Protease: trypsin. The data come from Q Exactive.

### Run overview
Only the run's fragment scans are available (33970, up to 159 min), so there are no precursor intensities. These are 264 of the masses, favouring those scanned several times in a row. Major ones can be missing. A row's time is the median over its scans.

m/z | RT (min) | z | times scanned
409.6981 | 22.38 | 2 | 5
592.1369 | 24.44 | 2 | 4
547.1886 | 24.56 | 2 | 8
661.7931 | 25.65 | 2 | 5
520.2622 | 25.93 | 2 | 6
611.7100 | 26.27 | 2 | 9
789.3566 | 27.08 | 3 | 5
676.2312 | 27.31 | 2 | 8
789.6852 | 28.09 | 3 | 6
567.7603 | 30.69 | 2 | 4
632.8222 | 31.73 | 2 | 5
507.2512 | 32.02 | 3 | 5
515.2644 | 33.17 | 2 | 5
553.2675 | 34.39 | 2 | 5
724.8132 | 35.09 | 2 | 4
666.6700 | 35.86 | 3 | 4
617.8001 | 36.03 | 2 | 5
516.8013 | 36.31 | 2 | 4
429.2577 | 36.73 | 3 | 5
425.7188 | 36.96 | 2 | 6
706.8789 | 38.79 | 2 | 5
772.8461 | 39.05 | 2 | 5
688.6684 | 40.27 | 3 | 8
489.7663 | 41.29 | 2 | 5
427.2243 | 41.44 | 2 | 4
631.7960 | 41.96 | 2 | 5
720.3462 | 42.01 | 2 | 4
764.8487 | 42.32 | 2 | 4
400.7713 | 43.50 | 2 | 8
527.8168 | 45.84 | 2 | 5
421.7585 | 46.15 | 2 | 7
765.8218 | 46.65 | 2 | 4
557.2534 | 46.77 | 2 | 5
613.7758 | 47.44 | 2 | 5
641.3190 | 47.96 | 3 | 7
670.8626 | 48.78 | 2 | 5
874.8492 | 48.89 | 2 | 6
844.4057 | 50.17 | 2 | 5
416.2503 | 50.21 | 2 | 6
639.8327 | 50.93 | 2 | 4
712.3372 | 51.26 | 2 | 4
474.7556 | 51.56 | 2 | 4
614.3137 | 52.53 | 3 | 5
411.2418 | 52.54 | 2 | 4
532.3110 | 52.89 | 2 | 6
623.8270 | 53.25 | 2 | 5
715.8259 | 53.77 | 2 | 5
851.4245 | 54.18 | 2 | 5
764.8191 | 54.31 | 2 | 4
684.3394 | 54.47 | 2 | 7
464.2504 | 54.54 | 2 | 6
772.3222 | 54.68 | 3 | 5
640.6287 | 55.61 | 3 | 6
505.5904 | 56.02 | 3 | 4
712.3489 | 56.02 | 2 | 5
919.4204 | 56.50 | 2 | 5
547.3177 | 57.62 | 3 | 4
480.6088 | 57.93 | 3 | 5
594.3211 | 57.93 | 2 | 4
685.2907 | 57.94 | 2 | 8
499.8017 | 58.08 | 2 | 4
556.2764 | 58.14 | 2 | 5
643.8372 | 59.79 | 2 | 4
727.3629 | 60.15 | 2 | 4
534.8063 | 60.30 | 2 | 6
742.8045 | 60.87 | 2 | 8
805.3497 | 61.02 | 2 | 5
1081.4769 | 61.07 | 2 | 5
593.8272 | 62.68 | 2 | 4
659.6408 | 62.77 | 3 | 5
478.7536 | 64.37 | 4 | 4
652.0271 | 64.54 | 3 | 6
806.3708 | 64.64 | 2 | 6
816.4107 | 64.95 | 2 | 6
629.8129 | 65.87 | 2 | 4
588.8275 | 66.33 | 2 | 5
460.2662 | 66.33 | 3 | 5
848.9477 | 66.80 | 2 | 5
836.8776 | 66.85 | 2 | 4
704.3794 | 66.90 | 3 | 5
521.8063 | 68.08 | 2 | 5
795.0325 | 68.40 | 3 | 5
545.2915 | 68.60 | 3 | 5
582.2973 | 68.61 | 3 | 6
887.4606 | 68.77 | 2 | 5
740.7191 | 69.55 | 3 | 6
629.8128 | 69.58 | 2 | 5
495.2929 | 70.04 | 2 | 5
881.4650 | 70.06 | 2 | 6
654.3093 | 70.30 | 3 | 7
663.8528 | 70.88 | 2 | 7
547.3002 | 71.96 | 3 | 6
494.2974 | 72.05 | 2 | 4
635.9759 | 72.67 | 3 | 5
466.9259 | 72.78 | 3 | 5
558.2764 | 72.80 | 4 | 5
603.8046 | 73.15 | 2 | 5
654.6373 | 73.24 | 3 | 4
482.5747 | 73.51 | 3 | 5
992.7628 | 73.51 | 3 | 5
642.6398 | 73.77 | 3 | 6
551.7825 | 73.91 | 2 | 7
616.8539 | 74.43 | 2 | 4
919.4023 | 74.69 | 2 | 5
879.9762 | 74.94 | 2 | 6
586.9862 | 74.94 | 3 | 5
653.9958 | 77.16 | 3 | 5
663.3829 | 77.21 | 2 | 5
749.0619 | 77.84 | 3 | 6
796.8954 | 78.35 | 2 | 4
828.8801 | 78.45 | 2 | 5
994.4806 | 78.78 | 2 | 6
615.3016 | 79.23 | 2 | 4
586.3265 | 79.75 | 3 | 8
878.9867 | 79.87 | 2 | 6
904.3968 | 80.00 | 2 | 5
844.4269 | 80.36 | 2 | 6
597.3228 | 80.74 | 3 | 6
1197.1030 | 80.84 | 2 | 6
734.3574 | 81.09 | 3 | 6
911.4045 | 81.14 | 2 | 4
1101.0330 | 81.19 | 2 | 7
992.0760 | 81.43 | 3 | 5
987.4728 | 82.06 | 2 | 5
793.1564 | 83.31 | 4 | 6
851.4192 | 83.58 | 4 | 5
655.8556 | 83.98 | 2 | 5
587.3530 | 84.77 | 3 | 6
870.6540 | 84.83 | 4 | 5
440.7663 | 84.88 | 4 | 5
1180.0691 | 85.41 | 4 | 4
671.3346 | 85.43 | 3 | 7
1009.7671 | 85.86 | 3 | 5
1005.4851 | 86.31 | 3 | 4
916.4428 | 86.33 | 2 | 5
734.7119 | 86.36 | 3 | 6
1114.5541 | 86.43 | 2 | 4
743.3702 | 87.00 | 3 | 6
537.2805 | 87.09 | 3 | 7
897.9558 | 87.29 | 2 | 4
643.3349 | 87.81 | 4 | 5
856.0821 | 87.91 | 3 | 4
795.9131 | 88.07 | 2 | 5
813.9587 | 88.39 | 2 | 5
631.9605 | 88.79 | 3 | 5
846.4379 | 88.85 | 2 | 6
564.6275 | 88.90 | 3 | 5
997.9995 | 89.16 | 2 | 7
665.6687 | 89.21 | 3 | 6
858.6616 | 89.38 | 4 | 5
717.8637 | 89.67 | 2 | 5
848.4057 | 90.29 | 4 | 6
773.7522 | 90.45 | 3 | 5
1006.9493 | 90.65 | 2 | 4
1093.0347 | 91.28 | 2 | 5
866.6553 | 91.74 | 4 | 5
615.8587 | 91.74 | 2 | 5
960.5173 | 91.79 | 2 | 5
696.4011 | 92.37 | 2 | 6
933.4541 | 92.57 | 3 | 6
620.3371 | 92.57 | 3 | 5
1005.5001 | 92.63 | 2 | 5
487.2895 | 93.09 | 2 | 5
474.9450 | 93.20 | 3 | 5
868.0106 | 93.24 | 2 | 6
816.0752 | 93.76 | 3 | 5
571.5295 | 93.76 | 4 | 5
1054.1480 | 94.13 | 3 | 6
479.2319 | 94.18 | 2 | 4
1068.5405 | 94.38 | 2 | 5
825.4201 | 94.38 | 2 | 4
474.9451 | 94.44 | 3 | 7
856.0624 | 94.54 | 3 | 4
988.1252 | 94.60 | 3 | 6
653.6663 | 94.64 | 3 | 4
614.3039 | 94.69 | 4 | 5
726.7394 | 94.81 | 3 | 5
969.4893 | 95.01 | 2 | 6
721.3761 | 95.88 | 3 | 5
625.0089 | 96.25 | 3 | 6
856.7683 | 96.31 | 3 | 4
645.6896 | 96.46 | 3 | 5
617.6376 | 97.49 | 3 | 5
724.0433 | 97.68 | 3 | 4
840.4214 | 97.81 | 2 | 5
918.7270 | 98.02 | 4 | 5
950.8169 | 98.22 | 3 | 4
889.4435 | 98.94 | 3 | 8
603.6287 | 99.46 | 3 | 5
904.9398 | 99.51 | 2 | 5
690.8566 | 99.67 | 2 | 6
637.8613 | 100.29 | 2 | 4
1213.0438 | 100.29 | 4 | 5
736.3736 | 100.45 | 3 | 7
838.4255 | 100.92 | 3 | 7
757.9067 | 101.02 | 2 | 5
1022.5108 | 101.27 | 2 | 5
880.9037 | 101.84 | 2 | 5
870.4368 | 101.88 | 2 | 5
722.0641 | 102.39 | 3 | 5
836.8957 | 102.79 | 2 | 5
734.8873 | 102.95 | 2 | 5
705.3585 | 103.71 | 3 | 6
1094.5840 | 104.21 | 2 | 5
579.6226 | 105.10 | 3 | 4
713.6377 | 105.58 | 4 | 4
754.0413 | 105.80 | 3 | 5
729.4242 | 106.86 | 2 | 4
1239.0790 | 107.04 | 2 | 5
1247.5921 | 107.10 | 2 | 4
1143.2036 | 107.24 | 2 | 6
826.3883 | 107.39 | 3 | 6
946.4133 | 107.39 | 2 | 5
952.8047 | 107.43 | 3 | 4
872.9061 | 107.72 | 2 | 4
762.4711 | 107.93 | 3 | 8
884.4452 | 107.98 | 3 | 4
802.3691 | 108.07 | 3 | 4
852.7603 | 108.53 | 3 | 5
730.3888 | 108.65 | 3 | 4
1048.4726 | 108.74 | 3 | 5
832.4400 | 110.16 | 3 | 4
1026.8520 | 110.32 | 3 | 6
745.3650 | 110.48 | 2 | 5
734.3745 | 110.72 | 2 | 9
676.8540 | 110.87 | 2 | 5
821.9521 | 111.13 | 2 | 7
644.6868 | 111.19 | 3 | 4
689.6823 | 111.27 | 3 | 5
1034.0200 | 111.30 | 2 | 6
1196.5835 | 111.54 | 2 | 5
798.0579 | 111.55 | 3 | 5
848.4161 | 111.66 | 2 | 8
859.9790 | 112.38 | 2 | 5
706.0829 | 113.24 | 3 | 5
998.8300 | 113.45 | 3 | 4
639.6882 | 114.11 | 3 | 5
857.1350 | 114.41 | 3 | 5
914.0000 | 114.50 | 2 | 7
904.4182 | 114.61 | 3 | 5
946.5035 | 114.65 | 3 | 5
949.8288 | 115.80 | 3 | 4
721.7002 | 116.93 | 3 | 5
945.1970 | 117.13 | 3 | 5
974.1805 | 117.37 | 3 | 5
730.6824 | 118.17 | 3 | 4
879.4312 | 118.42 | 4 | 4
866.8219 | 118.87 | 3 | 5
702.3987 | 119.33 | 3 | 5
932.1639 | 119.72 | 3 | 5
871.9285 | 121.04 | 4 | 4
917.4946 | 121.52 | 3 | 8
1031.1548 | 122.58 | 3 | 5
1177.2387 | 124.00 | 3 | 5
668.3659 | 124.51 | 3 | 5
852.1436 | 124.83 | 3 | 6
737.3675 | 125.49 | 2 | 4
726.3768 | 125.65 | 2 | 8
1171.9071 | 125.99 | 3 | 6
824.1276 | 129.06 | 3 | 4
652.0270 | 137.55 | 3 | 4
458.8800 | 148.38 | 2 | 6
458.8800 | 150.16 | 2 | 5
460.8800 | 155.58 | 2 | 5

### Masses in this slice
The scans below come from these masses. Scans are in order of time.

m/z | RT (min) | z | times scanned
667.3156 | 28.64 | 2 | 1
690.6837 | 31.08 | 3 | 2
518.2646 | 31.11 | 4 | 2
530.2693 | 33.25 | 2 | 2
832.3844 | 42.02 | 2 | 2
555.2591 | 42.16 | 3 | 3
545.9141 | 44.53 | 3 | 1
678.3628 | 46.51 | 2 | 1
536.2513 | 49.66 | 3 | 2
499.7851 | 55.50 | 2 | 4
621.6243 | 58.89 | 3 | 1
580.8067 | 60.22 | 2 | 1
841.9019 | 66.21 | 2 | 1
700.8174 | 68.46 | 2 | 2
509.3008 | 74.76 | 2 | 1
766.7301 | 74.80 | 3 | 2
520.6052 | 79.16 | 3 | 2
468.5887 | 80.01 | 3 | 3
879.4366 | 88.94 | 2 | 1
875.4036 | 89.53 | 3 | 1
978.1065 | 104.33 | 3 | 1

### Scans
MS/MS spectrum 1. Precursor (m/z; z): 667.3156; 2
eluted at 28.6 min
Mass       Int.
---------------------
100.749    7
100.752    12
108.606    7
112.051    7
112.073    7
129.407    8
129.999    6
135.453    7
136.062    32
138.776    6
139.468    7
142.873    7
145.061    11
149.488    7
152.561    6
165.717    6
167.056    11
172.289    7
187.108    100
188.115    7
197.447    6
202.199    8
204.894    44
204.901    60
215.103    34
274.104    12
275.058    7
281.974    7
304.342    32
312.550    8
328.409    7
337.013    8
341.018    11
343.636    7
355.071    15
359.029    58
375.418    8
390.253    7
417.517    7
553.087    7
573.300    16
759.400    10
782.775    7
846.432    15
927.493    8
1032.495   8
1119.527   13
Candidate sequences:
#1 DVSGESSVGTNGPK (prob. 90%)
Labelled peaks:
- 187.108: a2
- 215.103: b2
- 274.104: internal-SGE
- 573.300: y6
- 759.400: y8
- 846.432: y9
- 1032.495: y11
- 1119.527: y12

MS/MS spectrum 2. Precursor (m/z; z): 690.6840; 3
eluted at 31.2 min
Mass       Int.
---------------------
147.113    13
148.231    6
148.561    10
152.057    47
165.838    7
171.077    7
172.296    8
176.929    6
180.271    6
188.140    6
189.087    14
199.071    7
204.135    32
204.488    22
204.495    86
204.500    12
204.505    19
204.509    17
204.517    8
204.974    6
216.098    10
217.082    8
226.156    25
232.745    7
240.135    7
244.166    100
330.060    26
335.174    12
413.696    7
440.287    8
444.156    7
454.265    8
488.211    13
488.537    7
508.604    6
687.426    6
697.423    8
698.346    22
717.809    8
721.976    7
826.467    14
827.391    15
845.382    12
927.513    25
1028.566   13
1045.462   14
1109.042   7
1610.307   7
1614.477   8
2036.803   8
Candidate sequences:
#1 SEDRPIESQTTEEKPVPK (prob. 99%)
Labelled peaks:
- 147.113: y1
- 189.087: a2
- 199.071: b2-18
- 217.082: b2
- 226.156: y2-18
- 244.166: y2
- 440.287: y4
- 454.265: internal-EKPV
- 488.211: b4
- 697.423: y6
- 698.346: b6
- 826.467: y7
- 827.391: b7
- 927.513: y8
- 1028.566: y9

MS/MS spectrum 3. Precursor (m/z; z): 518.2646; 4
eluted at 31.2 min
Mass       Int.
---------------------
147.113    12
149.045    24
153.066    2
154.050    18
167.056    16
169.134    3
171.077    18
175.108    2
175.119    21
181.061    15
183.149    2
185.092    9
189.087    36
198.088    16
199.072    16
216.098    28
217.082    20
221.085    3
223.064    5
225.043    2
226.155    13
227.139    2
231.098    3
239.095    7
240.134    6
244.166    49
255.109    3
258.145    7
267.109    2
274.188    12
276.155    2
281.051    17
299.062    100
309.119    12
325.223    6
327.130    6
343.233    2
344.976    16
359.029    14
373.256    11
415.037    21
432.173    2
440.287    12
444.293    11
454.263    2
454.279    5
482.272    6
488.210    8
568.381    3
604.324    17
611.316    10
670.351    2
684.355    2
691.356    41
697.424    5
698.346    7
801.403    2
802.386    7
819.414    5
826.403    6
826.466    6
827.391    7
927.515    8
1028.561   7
The same neutral mass as scan 2, in a different charge state and at about the same time. Recurring here: scan 2's b7, y1, y2, y4, y6, y7, y8 and y9.
Candidate sequences:
#1 SEDRPIESQTTEEKPVPK (prob. 99%)
Labelled peaks:
- 147.113: y1
- 189.087: a2
- 199.072: b2-18
- 217.082: b2
- 226.155: y2-18
- 227.139: y2-17
- 244.166: y2
- 325.223: y3-18
- 343.233: y3
- 440.287: y4
- 454.263: internal-EKPV
- 482.272: internal-DRPI
- 488.210: b4
- 568.381: y5
- 670.351: a6
- 697.424: y6
- 698.346: b6
- 826.466: y7
- 827.391: b7
- 927.515: y8
- 1028.561: y9

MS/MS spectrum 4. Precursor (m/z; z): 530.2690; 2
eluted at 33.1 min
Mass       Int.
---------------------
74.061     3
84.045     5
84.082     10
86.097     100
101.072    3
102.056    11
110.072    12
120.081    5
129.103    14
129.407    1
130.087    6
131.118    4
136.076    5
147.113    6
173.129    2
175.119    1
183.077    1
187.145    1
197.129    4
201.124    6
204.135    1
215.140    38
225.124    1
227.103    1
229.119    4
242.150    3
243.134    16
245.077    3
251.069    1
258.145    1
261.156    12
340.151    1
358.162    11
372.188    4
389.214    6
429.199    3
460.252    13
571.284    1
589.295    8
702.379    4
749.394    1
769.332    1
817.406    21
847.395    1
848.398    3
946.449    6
Candidate sequences:
#1 LEDLEAQGGK (prob. 99%)
Labelled peaks:
- 84.045: immonium E-18
- 84.082: immonium K-17
- 86.097: immonium L/I
- 101.072: immonium Q
- 102.056: immonium E
- 129.103: y1-18
- 130.087: y1-17
- 147.113: y1
- 201.124: internal-DL-28
- 204.135: y2
- 215.140: a2
- 225.124: b2-18
- 229.119: internal-DL
- 243.134: b2
- 245.077: internal-ED
- 261.156: y3
- 340.151: b3-18
- 358.162: b3
- 372.188: y4-17
- 389.214: y4
- 429.199: internal-DLEA
- 460.252: y5
- 571.284: y6-18
- 589.295: y6
- 702.379: y7
- 817.406: y8
- 946.449: y9

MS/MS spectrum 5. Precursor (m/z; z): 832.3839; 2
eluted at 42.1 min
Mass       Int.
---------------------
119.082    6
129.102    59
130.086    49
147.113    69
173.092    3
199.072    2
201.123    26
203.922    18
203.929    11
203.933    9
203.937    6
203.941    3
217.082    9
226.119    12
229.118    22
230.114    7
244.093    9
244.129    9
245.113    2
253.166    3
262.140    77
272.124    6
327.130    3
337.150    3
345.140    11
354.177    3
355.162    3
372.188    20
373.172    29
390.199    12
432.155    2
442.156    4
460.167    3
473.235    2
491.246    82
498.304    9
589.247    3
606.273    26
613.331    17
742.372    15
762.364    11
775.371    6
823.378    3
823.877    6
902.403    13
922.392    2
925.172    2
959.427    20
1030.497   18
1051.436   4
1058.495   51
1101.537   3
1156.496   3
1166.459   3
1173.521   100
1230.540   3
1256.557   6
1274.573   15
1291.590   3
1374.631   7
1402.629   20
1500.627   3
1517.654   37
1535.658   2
Candidate sequences:
#1 DLIRDEC(cam)GVDTQDK (prob. 99%)
Labelled peaks:
- 129.102: y1-18
- 130.086: y1-17
- 147.113: y1
- 199.072: internal-DT-18
- 201.123: a2
- 217.082: internal-DT
- 229.118: b2
- 230.114: internal-TQ
- 244.093: internal-QD
- 244.129: y2-18
- 245.113: y2-17
- 262.140: y2
- 272.124: internal-GVD
- 327.130: internal-DTQ-18
- 345.140: internal-DTQ
- 372.188: y3-18
- 373.172: y3-17
- 390.199: y3
- 432.155: internal-C(cam)GVD
- 460.167: internal-DTQD
- 473.235: y4-18
- 491.246: y4
- 498.304: b4
- 589.247: y5-17
- 606.273: y5
- 613.331: b5
- 742.372: b6
- 762.364: y7
- 823.378: precursor-18^2+
- 823.877: precursor-17^2+
- 902.403: b7
- 922.392: y8
- 959.427: b8
- 1030.497: a9
- 1051.436: y9
- 1058.495: b9
- 1156.496: b10-17
- 1166.459: y10
- 1173.521: b10
- 1256.557: b11-18
- 1274.573: b11
- 1374.631: a12
- 1402.629: b12
- 1500.627: b13-17
- 1517.654: b13

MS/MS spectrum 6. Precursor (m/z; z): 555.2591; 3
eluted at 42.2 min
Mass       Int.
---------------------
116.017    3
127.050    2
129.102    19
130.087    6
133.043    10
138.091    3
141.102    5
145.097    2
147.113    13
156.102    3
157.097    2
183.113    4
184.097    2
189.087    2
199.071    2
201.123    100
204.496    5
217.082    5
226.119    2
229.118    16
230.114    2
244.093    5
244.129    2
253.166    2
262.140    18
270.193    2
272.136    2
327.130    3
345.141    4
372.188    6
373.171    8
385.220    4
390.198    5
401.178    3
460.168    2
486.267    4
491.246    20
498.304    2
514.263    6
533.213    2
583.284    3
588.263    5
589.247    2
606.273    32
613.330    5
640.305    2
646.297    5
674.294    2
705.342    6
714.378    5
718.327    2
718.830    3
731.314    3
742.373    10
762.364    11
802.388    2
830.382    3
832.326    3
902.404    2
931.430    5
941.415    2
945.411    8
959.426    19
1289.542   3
The same neutral mass as scan 5, at another charge and at about the same time. Recurring here: scan 5's b7, b8, y1, y2, y3, y4, y5 and y7.
Candidate sequences:
#1 DLIRDEC(cam)GVDTQDK (prob. 99%)
Labelled peaks:
- 129.102: y1-18
- 130.087: y1-17
- 133.043: immonium C(cam)
- 147.113: y1
- 157.097: internal-GV
- 189.087: internal-DT-28
- 199.071: internal-DT-18
- 201.123: a2
- 217.082: internal-DT
- 229.118: b2
- 230.114: internal-TQ
- 244.093: internal-QD
- 244.129: y2-18
- 262.140: y2
- 270.193: internal-IR
- 272.136: internal-RD
- 327.130: internal-DTQ-18
- 345.141: internal-DTQ
- 372.188: y3-18
- 373.171: y3-17
- 385.220: internal-IRD
- 390.198: y3
- 401.178: internal-RDE
- 460.168: internal-DTQD
- 491.246: y4
- 498.304: b4
- 514.263: internal-IRDE
- 588.263: y5-18
- 589.247: y5-17
- 606.273: y5
- 613.330: b5
- 705.342: y6
- 714.378: a6
- 718.327: y12^2+
- 742.373: b6
- 762.364: y7
- 902.404: b7
- 931.430: a8
- 941.415: b8-18
- 959.426: b8

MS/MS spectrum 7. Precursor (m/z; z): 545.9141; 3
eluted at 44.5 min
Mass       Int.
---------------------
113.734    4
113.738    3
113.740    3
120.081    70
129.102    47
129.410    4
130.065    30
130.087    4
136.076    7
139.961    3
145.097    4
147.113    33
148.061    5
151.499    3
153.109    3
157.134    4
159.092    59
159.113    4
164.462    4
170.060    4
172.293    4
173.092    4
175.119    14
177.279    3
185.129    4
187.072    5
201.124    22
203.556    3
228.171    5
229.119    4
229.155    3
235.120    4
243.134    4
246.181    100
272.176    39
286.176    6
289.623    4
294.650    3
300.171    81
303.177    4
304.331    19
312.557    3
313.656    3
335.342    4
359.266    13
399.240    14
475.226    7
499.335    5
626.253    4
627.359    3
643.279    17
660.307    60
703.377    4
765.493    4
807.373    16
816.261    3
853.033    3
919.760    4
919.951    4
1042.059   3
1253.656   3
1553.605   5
Candidate sequences:
#1 KNDNGNWFGQNGER (prob. 90%)
Labelled peaks:
- 120.081: immonium F
- 159.092: immonium W
- 175.119: y1
- 475.226: y4
- 626.253: b6-17
- 643.279: b6
- 660.307: y6
- 807.373: y7

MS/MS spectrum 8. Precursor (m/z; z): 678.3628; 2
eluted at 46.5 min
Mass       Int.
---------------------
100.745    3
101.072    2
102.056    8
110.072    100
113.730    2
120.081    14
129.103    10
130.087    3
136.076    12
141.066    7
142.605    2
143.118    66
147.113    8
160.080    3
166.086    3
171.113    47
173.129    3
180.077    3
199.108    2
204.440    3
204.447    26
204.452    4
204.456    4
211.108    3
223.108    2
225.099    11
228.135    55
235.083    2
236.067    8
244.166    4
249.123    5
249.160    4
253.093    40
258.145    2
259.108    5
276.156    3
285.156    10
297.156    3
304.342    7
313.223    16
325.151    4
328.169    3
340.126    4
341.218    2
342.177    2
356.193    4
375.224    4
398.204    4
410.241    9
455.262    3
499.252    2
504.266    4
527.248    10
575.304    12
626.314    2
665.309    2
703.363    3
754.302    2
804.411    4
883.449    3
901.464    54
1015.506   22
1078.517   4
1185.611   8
Candidate sequences:
#1 AVGLNPTQAEVEK (prob. 99%)
Labelled peaks:
- 101.072: immonium Q
- 102.056: immonium E
- 129.103: y1-18
- 130.087: y1-17
- 143.118: a2
- 147.113: y1
- 171.113: b2
- 199.108: internal-PT
- 228.135: b3
- 258.145: y2-18
- 276.156: y2
- 285.156: internal-GLN
- 313.223: a4
- 341.218: b4
- 375.224: y3
- 398.204: internal-PTQA
- 455.262: b5
- 499.252: y9-18^2+
- 504.266: y4
- 527.248: internal-PTQAE
- 575.304: y5
- 626.314: internal-PTQAEV
- 703.363: y6
- 804.411: y7
- 883.449: y8-18
- 901.464: y8
- 1015.506: y9
- 1185.611: y11

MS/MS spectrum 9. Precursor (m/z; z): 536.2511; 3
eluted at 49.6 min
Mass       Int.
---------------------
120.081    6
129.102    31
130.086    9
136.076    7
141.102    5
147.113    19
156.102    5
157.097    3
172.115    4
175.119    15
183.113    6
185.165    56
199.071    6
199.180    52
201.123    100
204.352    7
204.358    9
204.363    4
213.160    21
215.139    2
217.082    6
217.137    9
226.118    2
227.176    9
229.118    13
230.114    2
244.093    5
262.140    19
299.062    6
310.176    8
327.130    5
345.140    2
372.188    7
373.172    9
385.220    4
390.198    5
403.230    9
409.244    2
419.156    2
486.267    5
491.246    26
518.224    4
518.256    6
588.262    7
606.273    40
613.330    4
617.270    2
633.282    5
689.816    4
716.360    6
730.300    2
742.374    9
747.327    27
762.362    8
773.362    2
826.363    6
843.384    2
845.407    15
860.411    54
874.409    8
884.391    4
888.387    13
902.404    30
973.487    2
Against scan 5, this peptide measures about 57.02 Da lighter. Recurring here: that scan's b5, b6, y1, y2, y3, y4, y5 and y7. Moved by the same mass: that scan's b8 to 902.404.
Candidate sequences:
#1 DLIRDECGVDTQDK (prob. 99%)
Labelled peaks:
- 129.102: y1-18
- 130.086: y1-17
- 147.113: y1
- 157.097: internal-GV
- 199.071: internal-DT-18
- 199.180: internal-LI-28
- 201.123: a2
- 217.082: internal-DT
- 227.176: internal-LI
- 229.118: b2
- 230.114: internal-TQ
- 244.093: internal-QD
- 262.140: y2
- 327.130: internal-DTQ-18
- 345.140: internal-DTQ
- 372.188: y3-18
- 373.172: y3-17
- 385.220: internal-IRD
- 390.198: y3
- 491.246: y4
- 588.262: y5-18
- 606.273: y5
- 613.330: b5
- 689.816: y12^2+
- 742.374: b6
- 762.362: y7
- 874.409: a8
- 884.391: b8-18
- 902.404: b8

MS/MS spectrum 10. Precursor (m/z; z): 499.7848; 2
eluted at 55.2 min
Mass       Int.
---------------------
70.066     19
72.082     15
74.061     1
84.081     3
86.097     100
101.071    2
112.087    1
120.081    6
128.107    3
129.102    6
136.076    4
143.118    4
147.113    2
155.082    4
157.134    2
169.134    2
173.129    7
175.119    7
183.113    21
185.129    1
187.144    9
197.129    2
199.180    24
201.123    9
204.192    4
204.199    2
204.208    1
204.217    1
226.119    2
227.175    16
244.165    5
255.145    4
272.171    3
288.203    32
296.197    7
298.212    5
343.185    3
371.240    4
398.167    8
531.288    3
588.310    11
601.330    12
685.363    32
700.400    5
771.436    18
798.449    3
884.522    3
Candidate sequences:
#1 VTLPGAGDIR (prob. 99%)
Labelled peaks:
- 70.066: immonium P
- 72.082: immonium V
- 74.061: immonium T
- 86.097: immonium L/I
- 112.087: immonium R-17
- 155.082: internal-PG
- 173.129: a2
- 175.119: y1
- 183.113: b2-18
- 201.123: b2
- 226.119: internal-PGA
- 288.203: y2
- 296.197: b3-18
- 343.185: y7^2+
- 398.167: internal-PGAGD
- 531.288: y5
- 588.310: y6
- 685.363: y7
- 798.449: y8

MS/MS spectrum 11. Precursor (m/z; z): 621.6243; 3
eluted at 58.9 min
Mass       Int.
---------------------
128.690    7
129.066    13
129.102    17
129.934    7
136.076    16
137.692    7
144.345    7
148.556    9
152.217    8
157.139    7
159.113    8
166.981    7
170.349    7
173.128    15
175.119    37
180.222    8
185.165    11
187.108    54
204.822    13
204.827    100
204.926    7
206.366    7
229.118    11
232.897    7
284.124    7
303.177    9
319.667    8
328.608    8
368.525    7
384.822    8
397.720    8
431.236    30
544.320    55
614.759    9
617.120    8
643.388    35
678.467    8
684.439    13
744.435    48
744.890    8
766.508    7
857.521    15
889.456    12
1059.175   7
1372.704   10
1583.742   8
Candidate sequences:
#1 GANEDM(ox)ENELTVLQQR (prob. 99%)
Labelled peaks:
- 129.066: b2
- 175.119: y1
- 303.177: y2
- 431.236: y3
- 544.320: y4
- 643.388: y5
- 744.435: y6
- 857.521: y7

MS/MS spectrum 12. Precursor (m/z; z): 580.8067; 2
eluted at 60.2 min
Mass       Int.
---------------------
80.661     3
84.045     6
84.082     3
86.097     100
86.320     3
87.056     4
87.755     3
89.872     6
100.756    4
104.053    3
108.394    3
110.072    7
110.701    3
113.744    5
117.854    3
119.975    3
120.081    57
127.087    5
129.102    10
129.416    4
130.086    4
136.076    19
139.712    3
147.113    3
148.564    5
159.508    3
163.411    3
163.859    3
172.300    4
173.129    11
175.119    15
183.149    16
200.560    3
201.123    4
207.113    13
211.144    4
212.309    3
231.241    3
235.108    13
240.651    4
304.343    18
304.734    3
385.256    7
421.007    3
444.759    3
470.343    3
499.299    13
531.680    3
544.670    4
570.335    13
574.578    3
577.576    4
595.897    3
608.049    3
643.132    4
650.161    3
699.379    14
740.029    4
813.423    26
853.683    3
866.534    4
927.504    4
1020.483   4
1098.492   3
Candidate sequences:
#1 FSINEANPIR (prob. 99%)
Labelled peaks:
- 84.045: immonium E-18
- 86.097: immonium L/I
- 87.056: immonium N
- 120.081: immonium F
- 173.129: internal-SI-28
- 175.119: y1
- 183.149: internal-PI-28
- 201.123: internal-SI
- 207.113: a2
- 211.144: internal-PI
- 235.108: b2
- 385.256: y3
- 499.299: y4
- 570.335: y5
- 699.379: y6
- 813.423: y7

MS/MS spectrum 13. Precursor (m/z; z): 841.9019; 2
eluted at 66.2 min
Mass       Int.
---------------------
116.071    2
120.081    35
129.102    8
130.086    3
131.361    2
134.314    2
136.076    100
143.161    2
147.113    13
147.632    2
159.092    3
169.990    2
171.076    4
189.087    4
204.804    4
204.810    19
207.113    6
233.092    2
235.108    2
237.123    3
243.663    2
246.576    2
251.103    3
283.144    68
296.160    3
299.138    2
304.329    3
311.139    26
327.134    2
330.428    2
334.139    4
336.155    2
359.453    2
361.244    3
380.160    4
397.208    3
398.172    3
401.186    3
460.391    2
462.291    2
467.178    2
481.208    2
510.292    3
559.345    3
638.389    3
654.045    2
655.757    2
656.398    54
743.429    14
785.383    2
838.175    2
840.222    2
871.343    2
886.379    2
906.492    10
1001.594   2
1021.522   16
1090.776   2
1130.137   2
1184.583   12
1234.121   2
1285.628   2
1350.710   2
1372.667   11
Candidate sequences:
#1 YFSTYDYSPPTTIK (prob. 99%)
Labelled peaks:
- 120.081: immonium F
- 129.102: y1-18
- 130.086: y1-17
- 136.076: immonium Y
- 147.113: y1
- 171.076: internal-ST-18
- 189.087: internal-ST
- 207.113: internal-FS-28
- 233.092: internal-YS-18
- 235.108: internal-FS
- 251.103: internal-YS
- 283.144: a2
- 296.160: internal-PPT
- 311.139: b2
- 336.155: internal-FST
- 361.244: y3
- 380.160: b3-18
- 397.208: internal-PPTT
- 398.172: b3
- 462.291: y4
- 467.178: internal-STYD
- 481.208: b4-18
- 510.292: internal-PPTTI
- 559.345: y5
- 638.389: y6-18
- 656.398: y6
- 743.429: y7
- 906.492: y8
- 1021.522: y9
- 1184.583: y10
- 1285.628: y11
- 1372.667: y12

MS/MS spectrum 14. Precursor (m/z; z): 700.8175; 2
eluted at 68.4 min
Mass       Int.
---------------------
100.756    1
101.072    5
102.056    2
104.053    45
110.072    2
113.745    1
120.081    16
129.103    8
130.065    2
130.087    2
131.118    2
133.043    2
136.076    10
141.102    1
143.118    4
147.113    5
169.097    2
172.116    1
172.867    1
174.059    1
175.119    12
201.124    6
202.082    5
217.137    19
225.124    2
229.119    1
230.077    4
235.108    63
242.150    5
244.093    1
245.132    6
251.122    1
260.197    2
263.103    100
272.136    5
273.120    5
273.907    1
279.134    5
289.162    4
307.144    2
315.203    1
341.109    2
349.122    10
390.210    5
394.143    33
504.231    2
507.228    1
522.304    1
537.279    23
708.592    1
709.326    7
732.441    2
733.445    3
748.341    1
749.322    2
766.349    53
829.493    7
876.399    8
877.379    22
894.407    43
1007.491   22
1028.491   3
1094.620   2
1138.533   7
Candidate sequences:
#1 DFMIQGGDFTNR (prob. 99%)
Labelled peaks:
- 101.072: immonium Q
- 104.053: immonium M
- 120.081: immonium F
- 175.119: y1
- 217.137: internal-MI-28
- 230.077: internal-GGD
- 235.108: a2
- 242.150: internal-IQ
- 245.132: internal-MI
- 263.103: b2
- 272.136: y2-17
- 289.162: y2
- 390.210: y3
- 394.143: b3
- 507.228: b4
- 537.279: y4
- 709.326: y6
- 748.341: y7-18
- 766.349: y7
- 876.399: y8-18
- 877.379: y8-17
- 894.407: y8
- 1007.491: y9
- 1138.533: y10

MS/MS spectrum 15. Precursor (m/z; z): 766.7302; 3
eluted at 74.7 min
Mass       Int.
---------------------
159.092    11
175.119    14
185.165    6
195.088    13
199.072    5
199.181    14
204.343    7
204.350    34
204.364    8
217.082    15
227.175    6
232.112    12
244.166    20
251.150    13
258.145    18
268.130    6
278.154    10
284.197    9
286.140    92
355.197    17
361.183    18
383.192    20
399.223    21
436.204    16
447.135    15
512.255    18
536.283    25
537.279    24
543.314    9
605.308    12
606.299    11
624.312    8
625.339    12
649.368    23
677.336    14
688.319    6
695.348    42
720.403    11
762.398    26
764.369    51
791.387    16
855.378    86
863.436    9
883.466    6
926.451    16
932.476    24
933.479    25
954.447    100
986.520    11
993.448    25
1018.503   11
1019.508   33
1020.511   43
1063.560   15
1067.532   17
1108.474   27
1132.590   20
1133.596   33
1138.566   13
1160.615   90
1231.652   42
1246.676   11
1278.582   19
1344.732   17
Candidate sequences:
#1 HGLTQSAC(cam)VIAPSTLHISFMK (prob. 99%)
Labelled peaks:
- 195.088: b2
- 268.130: internal-PST-18
- 278.154: y2
- 284.197: internal-VIA
- 286.140: internal-PST
- 399.223: internal-PSTL
- 512.255: y4
- 536.283: internal-PSTLH
- 537.279: b5
- 606.299: b6-18
- 624.312: b6
- 625.339: y5
- 649.368: internal-PSTLHI
- 677.336: b7-18
- 695.348: b7
- 762.398: y6
- 855.378: b8
- 926.451: a9
- 954.447: b9
- 1063.560: y9
- 1067.532: b10
- 1138.566: b11
- 1160.615: y10
- 1231.652: y11
- 1344.732: y12

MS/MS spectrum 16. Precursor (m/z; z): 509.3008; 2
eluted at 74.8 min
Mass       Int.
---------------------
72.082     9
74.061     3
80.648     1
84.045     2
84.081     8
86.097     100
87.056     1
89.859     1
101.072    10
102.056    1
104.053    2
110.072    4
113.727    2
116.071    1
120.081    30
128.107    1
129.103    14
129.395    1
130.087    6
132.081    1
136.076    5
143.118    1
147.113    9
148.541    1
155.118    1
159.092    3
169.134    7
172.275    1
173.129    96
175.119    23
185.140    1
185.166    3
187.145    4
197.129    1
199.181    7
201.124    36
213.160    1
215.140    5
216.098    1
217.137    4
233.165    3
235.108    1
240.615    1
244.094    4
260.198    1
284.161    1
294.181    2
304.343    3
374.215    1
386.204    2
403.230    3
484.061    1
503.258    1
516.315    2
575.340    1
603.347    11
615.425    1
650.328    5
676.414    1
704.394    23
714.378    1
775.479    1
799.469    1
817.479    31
Candidate sequences:
#1 TVLTSILDR (prob. 99%)
Labelled peaks:
- 72.082: immonium V
- 74.061: a1
- 86.097: immonium L/I
- 173.129: a2
- 175.119: y1
- 185.166: internal-VL-28
- 187.145: internal-LT-28
- 197.129: internal-LT-18
- 201.124: b2
- 213.160: internal-VL
- 215.140: internal-LT
- 386.204: y3-17
- 403.230: y3
- 516.315: y4
- 603.347: y5
- 704.394: y6
- 799.469: y7-18
- 817.479: y7

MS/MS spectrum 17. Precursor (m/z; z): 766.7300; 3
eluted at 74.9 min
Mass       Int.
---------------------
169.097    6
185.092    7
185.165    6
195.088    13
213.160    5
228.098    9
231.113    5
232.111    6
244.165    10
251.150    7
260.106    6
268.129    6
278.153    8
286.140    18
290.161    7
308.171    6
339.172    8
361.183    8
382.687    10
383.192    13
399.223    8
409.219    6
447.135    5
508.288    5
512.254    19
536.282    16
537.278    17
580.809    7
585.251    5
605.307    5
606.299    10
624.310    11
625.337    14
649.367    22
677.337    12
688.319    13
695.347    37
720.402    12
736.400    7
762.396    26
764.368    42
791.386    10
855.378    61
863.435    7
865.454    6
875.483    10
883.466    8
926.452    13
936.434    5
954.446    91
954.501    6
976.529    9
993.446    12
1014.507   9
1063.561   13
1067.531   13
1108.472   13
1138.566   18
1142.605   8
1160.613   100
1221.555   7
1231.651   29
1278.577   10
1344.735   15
The same precursor as scan 15 and at about the same time. Shared peaks include scan 15's y2, y4, y5, y6, y9, y10, y11 and y12.
Candidate sequences:
#1 HGLTQSAC(cam)VIAPSTLHISFMK (prob. 99%)
Labelled peaks:
- 169.097: internal-AP
- 185.092: internal-PS
- 185.165: internal-VI-28
- 195.088: b2
- 213.160: internal-VI
- 232.111: internal-C(cam)V-28
- 251.150: internal-LH
- 260.106: internal-C(cam)V
- 268.129: internal-PST-18
- 278.153: y2
- 286.140: internal-PST
- 290.161: b3-18
- 308.171: b3
- 339.172: b7-18^2+
- 399.223: internal-PSTL
- 409.219: b4
- 512.254: y4
- 536.282: internal-PSTLH
- 537.278: b5
- 580.809: y10^2+
- 606.299: b6-18
- 624.310: b6
- 625.337: y5
- 649.367: internal-PSTLHI
- 677.337: b7-18
- 695.347: b7
- 762.396: y6
- 855.378: b8
- 875.483: y7
- 926.452: a9
- 936.434: b9-18
- 954.446: b9
- 976.529: y8
- 1063.561: y9
- 1067.531: b10
- 1138.566: b11
- 1142.605: y10-18
- 1160.613: y10
- 1231.651: y11
- 1344.735: y12

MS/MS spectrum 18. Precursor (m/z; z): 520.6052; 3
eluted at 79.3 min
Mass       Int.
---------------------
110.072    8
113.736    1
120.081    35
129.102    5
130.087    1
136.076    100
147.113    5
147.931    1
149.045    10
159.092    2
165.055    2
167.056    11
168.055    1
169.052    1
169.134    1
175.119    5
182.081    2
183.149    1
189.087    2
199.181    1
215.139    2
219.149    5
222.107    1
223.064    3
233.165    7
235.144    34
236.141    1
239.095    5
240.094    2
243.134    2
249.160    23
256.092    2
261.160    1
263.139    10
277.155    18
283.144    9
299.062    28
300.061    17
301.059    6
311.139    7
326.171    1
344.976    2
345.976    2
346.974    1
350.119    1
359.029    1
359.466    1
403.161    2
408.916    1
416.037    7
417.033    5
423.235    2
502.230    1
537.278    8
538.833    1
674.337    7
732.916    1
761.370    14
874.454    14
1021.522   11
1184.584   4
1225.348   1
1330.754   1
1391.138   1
Candidate sequences:
#1 VYIYFLSHNTFR (prob. 99%)
Labelled peaks:
- 110.072: immonium H
- 120.081: immonium F
- 136.076: immonium Y
- 175.119: y1
- 233.165: internal-FL-28
- 235.144: a2
- 249.160: internal-YI-28
- 261.160: internal-FL
- 263.139: b2
- 277.155: internal-YI
- 283.144: internal-YF-28
- 311.139: internal-YF
- 423.235: y3
- 537.278: y4
- 674.337: y5
- 761.370: y6
- 874.454: y7
- 1021.522: y8
- 1184.584: y9

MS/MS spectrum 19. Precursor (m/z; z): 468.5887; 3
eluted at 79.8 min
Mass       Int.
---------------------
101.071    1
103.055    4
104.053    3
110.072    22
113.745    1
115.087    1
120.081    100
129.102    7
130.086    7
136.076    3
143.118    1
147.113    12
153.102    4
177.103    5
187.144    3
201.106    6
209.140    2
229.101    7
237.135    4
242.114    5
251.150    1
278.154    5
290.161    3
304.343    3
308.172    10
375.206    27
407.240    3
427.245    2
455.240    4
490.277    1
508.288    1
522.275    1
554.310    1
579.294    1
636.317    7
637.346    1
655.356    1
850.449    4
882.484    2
Candidate sequences: unidentified

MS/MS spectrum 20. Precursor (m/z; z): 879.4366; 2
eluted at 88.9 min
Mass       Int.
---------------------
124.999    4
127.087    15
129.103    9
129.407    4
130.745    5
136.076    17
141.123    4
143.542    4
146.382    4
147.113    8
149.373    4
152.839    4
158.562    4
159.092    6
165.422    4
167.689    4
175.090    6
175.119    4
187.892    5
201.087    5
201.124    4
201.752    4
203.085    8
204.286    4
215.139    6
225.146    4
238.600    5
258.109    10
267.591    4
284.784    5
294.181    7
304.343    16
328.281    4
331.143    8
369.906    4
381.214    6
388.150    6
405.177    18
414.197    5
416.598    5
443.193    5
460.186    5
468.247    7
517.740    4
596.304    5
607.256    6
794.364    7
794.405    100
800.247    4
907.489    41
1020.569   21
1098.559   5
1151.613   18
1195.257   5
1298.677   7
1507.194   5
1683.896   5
Candidate sequences:
#1 AMQEFMLLPTGASSFK (prob. 99%)
Labelled peaks:
- 129.103: y1-18
- 147.113: y1
- 175.090: a2
- 203.085: b2
- 258.109: internal-QE
- 294.181: y2
- 331.143: b3
- 381.214: y3
- 405.177: internal-QEF
- 414.197: internal-PTGAS
- 460.186: b4
- 468.247: y4
- 596.304: y6
- 607.256: b5
- 794.405: y8
- 907.489: y9
- 1020.569: y10
- 1151.613: y11
- 1298.677: y12

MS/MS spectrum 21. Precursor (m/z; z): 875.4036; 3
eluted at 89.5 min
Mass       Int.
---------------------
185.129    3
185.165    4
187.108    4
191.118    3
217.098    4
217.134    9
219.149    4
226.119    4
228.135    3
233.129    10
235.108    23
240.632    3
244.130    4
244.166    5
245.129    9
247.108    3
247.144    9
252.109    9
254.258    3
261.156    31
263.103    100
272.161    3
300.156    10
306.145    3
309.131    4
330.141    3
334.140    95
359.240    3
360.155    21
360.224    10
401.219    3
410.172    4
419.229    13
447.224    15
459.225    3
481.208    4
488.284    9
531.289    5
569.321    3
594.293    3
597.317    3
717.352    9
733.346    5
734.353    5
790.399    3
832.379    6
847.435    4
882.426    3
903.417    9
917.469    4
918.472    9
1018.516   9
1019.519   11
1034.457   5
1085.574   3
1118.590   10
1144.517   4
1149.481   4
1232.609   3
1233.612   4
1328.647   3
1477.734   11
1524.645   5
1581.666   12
Candidate sequences:
#1 FDAIFVVGGHGPMFDMADNDQVNK (prob. 99%)
Labelled peaks:
- 185.129: internal-AI
- 219.149: internal-FV-28
- 228.135: internal-QV
- 235.108: a2
- 244.130: y2-17
- 247.144: internal-FV
- 252.109: internal-GGH
- 261.156: y2
- 263.103: b2
- 300.156: internal-DAI
- 306.145: a3
- 309.131: internal-GGHG
- 334.140: b3
- 360.224: y3
- 419.229: a4
- 447.224: b4
- 488.284: y4
- 594.293: b5
- 717.352: y6
- 832.379: y7
- 903.417: y8
- 1034.457: y9
- 1149.481: y10
- 1328.647: b13
- 1524.645: y13
- 1581.666: y14

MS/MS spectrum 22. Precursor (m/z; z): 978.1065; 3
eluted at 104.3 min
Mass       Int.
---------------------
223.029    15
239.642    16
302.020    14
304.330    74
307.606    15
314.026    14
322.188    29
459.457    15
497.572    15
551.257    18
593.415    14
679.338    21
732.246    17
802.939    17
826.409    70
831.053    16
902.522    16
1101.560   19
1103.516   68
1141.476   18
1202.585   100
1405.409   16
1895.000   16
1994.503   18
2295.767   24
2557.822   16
Candidate sequences:
#1 STAGDTHLGGEDFDNNVVNYFVEEFR (prob. 60%)
Labelled peaks:
- 322.188: y2
- 679.338: y5
- 826.409: y6
- 1103.516: y8
- 1141.476: b12
- 1202.585: y9

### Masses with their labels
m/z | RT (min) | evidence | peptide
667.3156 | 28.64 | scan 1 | DVSGESSVGTNGPK
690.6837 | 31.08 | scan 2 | SEDRPIESQTTEEKPVPK
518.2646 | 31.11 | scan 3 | SEDRPIESQTTEEKPVPK
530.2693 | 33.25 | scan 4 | LEDLEAQGGK
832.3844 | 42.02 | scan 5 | DLIRDEC(cam)GVDTQDK
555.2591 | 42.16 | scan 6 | DLIRDEC(cam)GVDTQDK
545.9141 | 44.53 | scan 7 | KNDNGNWFGQNGER
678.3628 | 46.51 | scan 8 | AVGLNPTQAEVEK
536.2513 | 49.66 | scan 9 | DLIRDECGVDTQDK
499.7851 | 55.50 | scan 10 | VTLPGAGDIR
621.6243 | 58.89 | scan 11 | GANEDM(ox)ENELTVLQQR
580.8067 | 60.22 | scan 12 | FSINEANPIR
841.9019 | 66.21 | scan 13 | YFSTYDYSPPTTIK
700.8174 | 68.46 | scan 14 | DFMIQGGDFTNR
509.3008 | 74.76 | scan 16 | TVLTSILDR
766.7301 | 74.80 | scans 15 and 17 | HGLTQSAC(cam)VIAPSTLHISFMK
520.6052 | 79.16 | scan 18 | VYIYFLSHNTFR
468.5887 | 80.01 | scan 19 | unknown
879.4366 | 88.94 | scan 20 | AMQEFMLLPTGASSFK
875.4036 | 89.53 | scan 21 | FDAIFVVGGHGPMFDMADNDQVNK
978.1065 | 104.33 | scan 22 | STAGDTHLGGEDFDNNVVNYFVEEFR (uncertain)